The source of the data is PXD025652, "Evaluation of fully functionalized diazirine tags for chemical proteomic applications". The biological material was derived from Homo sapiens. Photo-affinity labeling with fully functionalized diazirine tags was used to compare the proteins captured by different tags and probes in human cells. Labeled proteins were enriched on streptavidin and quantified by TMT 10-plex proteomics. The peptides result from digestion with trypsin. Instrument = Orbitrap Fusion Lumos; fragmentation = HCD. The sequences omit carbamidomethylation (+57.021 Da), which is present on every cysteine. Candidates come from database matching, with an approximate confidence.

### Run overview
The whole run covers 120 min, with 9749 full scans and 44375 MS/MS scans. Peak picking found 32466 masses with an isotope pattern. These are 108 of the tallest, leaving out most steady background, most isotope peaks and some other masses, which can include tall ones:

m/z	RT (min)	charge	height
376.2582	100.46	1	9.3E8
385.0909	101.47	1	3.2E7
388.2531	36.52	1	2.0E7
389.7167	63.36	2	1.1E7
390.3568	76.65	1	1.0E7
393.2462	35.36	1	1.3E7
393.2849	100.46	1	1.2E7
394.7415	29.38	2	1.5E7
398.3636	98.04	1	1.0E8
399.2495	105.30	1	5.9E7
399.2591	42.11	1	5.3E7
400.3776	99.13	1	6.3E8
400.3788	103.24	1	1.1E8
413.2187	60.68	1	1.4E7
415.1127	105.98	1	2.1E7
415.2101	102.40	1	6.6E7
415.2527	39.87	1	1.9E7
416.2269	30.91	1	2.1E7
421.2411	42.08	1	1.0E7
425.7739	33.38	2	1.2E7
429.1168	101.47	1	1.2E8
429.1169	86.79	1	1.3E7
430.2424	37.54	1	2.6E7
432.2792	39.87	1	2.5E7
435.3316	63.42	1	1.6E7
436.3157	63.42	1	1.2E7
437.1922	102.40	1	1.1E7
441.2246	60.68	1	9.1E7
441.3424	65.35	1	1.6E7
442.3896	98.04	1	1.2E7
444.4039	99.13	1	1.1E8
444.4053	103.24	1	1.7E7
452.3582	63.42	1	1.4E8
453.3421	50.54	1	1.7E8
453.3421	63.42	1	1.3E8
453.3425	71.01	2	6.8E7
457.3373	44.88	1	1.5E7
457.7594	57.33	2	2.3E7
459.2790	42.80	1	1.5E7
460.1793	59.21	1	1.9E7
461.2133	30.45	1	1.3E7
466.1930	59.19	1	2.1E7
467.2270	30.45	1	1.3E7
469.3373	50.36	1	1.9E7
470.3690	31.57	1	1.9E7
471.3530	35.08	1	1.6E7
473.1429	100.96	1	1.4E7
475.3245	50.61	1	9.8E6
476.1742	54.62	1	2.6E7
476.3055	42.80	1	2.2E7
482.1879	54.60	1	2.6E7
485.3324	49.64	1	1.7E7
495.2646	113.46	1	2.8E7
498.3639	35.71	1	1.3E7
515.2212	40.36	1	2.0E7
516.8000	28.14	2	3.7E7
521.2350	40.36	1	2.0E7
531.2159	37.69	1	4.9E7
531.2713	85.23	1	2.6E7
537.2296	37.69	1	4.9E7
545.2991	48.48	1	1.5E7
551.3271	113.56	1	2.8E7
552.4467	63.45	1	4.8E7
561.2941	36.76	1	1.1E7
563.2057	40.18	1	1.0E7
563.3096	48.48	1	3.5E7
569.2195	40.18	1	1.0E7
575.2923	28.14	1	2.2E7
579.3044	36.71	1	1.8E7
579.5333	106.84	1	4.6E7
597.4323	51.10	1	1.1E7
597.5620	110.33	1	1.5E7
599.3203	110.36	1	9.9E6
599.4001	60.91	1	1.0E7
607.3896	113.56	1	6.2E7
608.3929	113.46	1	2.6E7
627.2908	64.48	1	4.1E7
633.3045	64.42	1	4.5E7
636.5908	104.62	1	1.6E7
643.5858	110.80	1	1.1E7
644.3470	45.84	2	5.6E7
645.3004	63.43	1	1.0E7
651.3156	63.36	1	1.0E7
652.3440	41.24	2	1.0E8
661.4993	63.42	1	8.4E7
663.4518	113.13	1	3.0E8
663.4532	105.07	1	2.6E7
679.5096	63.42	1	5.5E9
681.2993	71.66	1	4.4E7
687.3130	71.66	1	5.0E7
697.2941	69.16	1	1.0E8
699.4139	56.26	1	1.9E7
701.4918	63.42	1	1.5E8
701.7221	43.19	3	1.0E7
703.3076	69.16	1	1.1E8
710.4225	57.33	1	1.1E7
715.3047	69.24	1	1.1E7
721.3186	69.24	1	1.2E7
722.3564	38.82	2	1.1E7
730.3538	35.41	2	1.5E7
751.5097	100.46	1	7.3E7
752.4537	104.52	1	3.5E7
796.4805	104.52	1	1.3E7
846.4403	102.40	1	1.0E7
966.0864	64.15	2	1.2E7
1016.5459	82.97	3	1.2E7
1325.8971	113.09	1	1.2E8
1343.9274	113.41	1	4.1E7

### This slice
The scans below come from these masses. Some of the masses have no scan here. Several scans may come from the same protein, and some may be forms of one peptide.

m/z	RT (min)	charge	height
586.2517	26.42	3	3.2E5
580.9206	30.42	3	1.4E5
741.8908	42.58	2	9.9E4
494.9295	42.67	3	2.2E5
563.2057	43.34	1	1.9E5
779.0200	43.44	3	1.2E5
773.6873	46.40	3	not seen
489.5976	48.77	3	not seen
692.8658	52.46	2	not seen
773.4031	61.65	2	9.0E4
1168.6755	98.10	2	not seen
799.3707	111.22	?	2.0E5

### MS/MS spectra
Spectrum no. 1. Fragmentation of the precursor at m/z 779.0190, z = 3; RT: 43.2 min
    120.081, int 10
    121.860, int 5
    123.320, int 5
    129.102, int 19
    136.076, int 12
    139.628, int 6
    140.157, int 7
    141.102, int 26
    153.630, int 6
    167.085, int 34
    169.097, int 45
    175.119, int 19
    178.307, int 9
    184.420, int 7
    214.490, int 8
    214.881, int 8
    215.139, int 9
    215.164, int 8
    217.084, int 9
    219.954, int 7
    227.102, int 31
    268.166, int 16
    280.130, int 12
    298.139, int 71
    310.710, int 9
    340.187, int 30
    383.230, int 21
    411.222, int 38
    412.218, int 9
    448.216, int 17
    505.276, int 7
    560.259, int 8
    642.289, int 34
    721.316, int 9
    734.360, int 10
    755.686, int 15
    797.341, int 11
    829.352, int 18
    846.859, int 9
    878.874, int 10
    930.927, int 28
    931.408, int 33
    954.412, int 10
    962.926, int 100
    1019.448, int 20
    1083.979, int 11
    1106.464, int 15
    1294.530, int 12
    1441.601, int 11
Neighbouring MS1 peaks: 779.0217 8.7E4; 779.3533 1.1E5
Call: APELPAVSEFSTSETM[Oxidation]GHSADR [confident, 99%]
Annotation:
* 175.119 = y1
* 448.216 = y4
* 642.289 = y6
* 1106.464 = y10
* 1294.530 = y12
* 1441.601 = y13
* 721.316 = y13^2
* 829.352 = y15^2
* 878.874 = y16^2
* 962.926 = y18^2
* 1019.448 = y19^2
* 1083.979 = y20^2
* 169.097 = b2
* 298.139 = b3
* 411.222 = b4
* 797.341 = y15-CH4SO^2
* 930.927 = y18-CH4SO^2
* 954.412 = y18-NH3^2
* 280.130 = b3-H2O
* 141.102 = a2
* 383.230 = a4
* 217.084 = int. SE
* 227.102 = int. PE
* 268.166 = int. PAV
* 340.187 = int. PEL
* 120.081 = Imm-F

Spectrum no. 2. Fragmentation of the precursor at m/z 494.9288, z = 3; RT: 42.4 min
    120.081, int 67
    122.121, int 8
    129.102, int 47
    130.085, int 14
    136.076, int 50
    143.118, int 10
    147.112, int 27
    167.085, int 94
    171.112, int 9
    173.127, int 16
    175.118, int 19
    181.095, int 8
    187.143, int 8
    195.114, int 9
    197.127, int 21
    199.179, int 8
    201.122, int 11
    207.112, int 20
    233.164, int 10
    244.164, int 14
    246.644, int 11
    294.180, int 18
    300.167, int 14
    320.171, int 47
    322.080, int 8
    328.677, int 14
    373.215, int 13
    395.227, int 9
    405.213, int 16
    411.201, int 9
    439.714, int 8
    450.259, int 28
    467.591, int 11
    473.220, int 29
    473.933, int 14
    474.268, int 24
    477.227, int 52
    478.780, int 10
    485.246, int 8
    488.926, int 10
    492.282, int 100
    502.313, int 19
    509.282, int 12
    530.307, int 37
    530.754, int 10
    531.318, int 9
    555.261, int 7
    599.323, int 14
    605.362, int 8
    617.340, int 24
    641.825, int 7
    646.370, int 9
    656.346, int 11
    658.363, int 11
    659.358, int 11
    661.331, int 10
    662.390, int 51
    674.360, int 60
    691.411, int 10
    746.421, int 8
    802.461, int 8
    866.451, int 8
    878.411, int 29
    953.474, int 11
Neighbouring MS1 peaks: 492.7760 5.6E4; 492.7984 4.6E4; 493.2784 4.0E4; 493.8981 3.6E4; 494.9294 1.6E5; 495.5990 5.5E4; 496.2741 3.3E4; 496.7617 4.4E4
Call: RYPLSGM[Oxidation]GLPTFK [confident, 99%]
Annotation:
* 147.112 = y1
* 294.180 = y2
* 395.227 = y3
* 492.282 = y4
* 246.644 = y4^2
* 605.362 = y5
* 662.390 = y6
* 405.213 = y7^2
* 953.474 = y9
* 320.171 = b2
* 530.307 = b4
* 617.340 = b5
* 674.360 = b6
* 411.201 = b7^2
* 878.411 = b8
* 439.714 = b8^2
* 129.102 = y1-H2O
* 130.085 = y1-NH3
* 474.268 = y4-H2O
* 373.215 = y7-CH4SO^2
* 599.323 = b5-H2O
* 300.167 = b5-H2O^2
* 656.346 = b6-H2O
* 328.677 = b6-H2O^2
* 502.313 = a4
* 646.370 = a6
* 488.926 = precursor-H2O^3
* 143.118 = int. GL-CO
* 171.112 = int. GL
* 173.127 = int. LS-CO
* 201.122 = int. LS
* 120.081 = Imm-F
* 136.076 = Imm-Y

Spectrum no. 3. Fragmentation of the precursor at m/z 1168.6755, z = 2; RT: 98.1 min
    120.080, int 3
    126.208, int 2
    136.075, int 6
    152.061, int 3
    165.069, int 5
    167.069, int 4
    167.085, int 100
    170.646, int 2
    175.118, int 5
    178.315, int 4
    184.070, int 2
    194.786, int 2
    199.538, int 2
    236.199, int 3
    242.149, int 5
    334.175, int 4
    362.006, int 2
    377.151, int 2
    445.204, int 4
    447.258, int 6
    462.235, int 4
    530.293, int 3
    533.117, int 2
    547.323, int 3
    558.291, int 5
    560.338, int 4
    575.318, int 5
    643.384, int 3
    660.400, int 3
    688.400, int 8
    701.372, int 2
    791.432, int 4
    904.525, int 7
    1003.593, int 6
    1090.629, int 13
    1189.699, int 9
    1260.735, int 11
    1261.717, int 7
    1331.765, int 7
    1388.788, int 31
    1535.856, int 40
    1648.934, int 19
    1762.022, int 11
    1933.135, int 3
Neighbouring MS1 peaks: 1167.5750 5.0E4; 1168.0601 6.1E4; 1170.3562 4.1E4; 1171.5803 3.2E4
Call: LQYGLLIFGAAVSVLLQEVFR [confident, 99%]
Annotation:
* 175.118 = y1
* 791.432 = y6
* 904.525 = y7
* 1003.593 = y8
* 1090.629 = y9
* 1189.699 = y10
* 1260.735 = y11
* 1331.765 = y12
* 1388.788 = y13
* 1535.856 = y14
* 1648.934 = y15
* 1762.022 = y16
* 242.149 = b2
* 462.235 = b4
* 575.318 = b5
* 688.400 = b6
* 445.204 = b4-NH3
* 558.291 = b5-NH3
* 547.323 = a5
* 334.175 = int. YGL
* 447.258 = int. YGLL
* 120.080 = Imm-F
* 136.075 = Imm-Y

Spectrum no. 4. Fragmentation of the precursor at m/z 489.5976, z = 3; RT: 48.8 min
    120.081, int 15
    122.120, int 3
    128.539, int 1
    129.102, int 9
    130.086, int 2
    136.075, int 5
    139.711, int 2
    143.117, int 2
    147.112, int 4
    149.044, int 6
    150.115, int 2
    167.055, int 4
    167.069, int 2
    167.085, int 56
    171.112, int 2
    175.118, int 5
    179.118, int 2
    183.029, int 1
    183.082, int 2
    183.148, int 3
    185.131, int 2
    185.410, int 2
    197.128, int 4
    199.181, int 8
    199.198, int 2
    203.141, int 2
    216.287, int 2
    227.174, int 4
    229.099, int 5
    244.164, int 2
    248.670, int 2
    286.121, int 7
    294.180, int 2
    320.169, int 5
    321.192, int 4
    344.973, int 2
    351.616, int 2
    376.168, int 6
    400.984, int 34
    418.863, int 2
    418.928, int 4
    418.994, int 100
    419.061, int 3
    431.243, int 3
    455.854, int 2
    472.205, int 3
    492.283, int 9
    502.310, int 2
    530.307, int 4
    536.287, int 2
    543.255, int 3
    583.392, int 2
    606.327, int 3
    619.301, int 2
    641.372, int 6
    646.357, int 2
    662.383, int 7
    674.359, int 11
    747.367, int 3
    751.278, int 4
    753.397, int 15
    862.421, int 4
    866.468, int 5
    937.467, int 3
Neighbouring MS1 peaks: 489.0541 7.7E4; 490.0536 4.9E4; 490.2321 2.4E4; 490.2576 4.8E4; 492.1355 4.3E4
Relative to scan 2, the neutral mass is about 15.99 Da lighter. Shared peaks include that scan's b2, b4, b6, y1, y2, y4 and y6. Shifted by that mass: that scan's b8 to 862.421, y9 to 937.467.
Call: RYPLSGMGLPTFK [confident, 99%]
Annotation:
* 147.112 = y1
* 294.180 = y2
* 492.283 = y4
* 662.383 = y6
* 937.467 = y9
* 320.169 = b2
* 530.307 = b4
* 674.359 = b6
* 862.421 = b8
* 129.102 = y1-H2O
* 130.086 = y1-NH3
* 502.310 = a4
* 120.081 = Imm-F
* 136.075 = Imm-Y

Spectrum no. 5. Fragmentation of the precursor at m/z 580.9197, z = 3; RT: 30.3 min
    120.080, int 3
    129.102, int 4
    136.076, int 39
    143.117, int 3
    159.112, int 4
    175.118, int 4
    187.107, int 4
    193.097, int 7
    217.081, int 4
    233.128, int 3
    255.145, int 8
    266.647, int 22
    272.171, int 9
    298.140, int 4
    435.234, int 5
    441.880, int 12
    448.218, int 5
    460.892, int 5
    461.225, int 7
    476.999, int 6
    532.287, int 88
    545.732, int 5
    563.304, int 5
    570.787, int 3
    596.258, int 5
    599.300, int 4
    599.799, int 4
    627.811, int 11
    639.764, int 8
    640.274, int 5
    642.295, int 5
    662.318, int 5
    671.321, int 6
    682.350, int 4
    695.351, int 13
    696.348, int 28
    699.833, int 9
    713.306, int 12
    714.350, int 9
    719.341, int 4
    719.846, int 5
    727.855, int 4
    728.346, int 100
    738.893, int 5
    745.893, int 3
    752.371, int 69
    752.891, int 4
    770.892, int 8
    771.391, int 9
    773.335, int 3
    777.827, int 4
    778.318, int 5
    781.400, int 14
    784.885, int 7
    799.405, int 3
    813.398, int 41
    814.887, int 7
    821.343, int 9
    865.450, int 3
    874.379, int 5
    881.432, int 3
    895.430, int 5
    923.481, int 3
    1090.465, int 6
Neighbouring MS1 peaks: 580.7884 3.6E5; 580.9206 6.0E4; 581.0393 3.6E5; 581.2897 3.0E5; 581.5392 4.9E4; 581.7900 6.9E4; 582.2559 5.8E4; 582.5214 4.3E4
Relative to scan 1, the neutral mass is about 594.30 Da lighter. The peaks in common include that scan's y1, y4 and y6.
Call: VSEFSTSETMGHSADR [probable, 90%]
Annotation:
* 175.118 = y1
* 448.218 = y4
* 642.295 = y6
* 773.335 = y7
* 874.379 = y8
* 1090.465 = y10
* 545.732 = y10^2
* 596.258 = y11^2
* 639.764 = y12^2
* 713.306 = y13^2
* 777.827 = y14^2
* 821.343 = y15^2
* 187.107 = b2
* 298.140 = b3-H2O
* 159.112 = a2
* 120.080 = Imm-F

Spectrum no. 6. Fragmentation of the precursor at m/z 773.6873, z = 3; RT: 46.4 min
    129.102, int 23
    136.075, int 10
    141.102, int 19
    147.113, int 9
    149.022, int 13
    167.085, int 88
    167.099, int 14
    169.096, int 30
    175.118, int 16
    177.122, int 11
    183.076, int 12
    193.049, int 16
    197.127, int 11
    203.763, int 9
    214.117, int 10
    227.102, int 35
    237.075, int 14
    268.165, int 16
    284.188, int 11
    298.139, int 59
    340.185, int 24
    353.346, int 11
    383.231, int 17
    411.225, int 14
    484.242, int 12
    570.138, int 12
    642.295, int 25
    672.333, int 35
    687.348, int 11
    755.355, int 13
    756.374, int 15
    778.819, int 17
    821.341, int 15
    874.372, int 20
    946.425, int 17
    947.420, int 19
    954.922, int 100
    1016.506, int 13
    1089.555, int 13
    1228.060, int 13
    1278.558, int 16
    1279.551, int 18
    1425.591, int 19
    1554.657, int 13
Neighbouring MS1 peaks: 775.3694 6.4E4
Compared with scan 1, this peptide measures about 16.00 Da lighter. Shared peaks include scan 1's b2, b3, b4, y1 and y6. Moved by the same mass, divided by the ion's charge: that scan's y12 to 1278.558, y13 to 1425.591, y15^2 to 821.341, y18^2 to 954.922.
Call: APELPAVSEFSTSETMGHSADR [probable, 90%]
Annotation:
* 175.118 = y1
* 642.295 = y6
* 874.372 = y8
* 1278.558 = y12
* 1425.591 = y13
* 1554.657 = y14
* 821.341 = y15^2
* 954.922 = y18^2
* 169.096 = b2
* 298.139 = b3
* 411.225 = b4
* 946.425 = y18-NH3^2
* 141.102 = a2
* 383.231 = a4
* 268.165 = int. PAV
* 340.185 = int. PEL
* 484.242 = int. PAVSE
* 1279.551 = y12 isotope

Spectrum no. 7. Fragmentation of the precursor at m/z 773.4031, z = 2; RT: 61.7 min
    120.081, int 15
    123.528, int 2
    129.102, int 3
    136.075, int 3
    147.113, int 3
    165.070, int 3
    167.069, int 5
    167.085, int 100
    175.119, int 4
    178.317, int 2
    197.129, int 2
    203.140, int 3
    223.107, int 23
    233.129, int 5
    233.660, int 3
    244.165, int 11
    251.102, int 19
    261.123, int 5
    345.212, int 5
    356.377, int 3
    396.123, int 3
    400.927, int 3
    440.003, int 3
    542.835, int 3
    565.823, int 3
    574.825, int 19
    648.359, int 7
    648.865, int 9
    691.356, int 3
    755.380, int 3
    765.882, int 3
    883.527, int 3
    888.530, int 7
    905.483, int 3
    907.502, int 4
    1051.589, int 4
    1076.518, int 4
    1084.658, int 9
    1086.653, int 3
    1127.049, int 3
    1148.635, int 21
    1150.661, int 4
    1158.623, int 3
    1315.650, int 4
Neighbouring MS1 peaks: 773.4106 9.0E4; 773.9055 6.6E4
Call: SYFPYLM[Oxidation]AVLTPK [confident, 99%]
Annotation:
* 147.113 = y1
* 244.165 = y2
* 345.212 = y3
* 888.530 = y8
* 1051.589 = y9
* 1148.635 = y10
* 574.825 = y10^2
* 648.359 = y11^2
* 251.102 = b2
* 129.102 = y1-H2O
* 565.823 = y10-H2O^2
* 223.107 = a2
* 233.129 = int. PY-CO
* 261.123 = int. PY
* 120.081 = Imm-F
* 136.075 = Imm-Y
* 648.865 = y11^2 isotope

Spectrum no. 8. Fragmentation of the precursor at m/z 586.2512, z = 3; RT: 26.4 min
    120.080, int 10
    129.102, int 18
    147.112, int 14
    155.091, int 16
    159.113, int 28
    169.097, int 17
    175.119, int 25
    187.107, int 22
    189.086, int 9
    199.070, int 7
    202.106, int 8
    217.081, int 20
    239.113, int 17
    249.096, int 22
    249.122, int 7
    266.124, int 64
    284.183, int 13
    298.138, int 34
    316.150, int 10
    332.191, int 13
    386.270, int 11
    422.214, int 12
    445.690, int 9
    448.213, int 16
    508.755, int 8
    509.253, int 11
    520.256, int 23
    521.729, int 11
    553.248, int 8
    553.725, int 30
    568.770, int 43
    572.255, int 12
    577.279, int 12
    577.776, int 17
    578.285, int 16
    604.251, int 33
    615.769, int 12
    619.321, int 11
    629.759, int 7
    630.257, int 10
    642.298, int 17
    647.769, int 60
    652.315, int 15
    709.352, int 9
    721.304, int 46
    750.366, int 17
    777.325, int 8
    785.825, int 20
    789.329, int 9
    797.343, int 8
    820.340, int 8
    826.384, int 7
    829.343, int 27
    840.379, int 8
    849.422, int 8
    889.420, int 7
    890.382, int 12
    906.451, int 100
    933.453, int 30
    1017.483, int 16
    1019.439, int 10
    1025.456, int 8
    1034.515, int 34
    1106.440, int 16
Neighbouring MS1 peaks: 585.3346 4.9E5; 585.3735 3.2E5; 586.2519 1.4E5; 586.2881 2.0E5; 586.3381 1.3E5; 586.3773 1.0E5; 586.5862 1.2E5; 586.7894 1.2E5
Relative to scan 5, the neutral mass is about 15.99 Da heavier. Recurring here: that scan's b2, y1, y4 and y6. Shifted by that mass, divided by the ion's charge: scan 5's y7 to 789.329, y8 to 890.382, y10 to 1106.440, y10^2 to 553.725, y11^2 to 604.251.
Call: VSEFSTSETM[Oxidation]GHSADR [confident, 99%]
Annotation:
* 175.119 = y1
* 448.213 = y4
* 642.298 = y6
* 789.329 = y7
* 890.382 = y8
* 445.690 = y8^2
* 1019.439 = y9
* 1106.440 = y10
* 553.725 = y10^2
* 604.251 = y11^2
* 647.769 = y12^2
* 721.304 = y13^2
* 785.825 = y14^2
* 829.343 = y15^2
* 187.107 = b2
* 316.150 = b3
* 826.384 = y8-CH4SO
* 521.729 = y10-CH4SO^2
* 572.255 = y11-CH4SO^2
* 615.769 = y12-CH4SO^2
* 777.325 = y14-NH3^2
* 797.343 = y15-CH4SO^2
* 820.340 = y15-H2O^2
* 169.097 = b2-H2O
* 298.138 = b3-H2O
* 159.113 = a2
* 120.080 = Imm-F

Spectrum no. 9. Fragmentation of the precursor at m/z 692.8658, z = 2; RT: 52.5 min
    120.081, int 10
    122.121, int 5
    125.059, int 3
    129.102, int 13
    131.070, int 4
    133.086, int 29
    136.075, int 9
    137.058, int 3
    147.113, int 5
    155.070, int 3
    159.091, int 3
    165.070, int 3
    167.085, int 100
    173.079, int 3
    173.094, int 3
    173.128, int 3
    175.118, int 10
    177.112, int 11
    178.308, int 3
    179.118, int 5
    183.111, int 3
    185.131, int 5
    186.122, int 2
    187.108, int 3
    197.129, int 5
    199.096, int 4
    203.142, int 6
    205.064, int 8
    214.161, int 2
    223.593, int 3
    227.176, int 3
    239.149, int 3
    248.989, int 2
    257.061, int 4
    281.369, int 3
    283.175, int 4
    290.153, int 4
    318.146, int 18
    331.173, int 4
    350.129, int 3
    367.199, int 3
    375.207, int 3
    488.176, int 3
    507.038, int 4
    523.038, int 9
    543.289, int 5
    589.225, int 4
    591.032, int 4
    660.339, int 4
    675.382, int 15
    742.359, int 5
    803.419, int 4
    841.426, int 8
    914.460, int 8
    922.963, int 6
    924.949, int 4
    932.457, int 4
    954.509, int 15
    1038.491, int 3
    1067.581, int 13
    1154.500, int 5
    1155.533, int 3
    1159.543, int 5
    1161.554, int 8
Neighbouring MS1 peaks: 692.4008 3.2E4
Call: M[Oxidation]GLIIVNAW[Trp->Kynurenin]YGK [probable, 85%]; or anything else [unlikely, 15%]
Annotation:
* 147.113 = y1
* 367.199 = y3
* 742.359 = y6
* 841.426 = y7
* 954.509 = y8
* 1067.581 = y9
* 205.064 = b2
* 318.146 = b3
* 129.102 = y1-H2O
* 187.108 = y2-NH3
* 290.153 = a3
* 136.075 = Imm-Y
* 159.091 = Imm-W

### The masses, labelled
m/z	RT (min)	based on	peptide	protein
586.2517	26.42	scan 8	VSEFSTSETM[Oxidation]GHSADR	HADHB
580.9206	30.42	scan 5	VSEFSTSETMGHSADR	HADHB
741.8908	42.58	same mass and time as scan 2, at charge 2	RYPLSGM[Oxidation]GLPTFK	AGPS
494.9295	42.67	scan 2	RYPLSGM[Oxidation]GLPTFK	AGPS
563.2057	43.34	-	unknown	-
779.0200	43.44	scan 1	APELPAVSEFSTSETM[Oxidation]GHSADR	HADHB
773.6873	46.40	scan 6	APELPAVSEFSTSETMGHSADR	HADHB
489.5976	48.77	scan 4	RYPLSGMGLPTFK	AGPS
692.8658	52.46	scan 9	M[Oxidation]GLIIVNAW[Trp->Kynurenin]YGK	DNAJC11
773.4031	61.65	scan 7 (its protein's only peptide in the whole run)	SYFPYLM[Oxidation]AVLTPK	TMT1B (rests on one peptide)
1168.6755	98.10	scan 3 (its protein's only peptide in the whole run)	LQYGLLIFGAAVSVLLQEVFR	APH1A (rests on one peptide)
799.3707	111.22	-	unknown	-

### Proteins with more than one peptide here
- Scans 1, 5, 6 and 8: 2 peptides of Trifunctional enzyme subunit beta, mitochondrial (HADHB, P55084). These scans cover residues 208-229 of its 474 residues.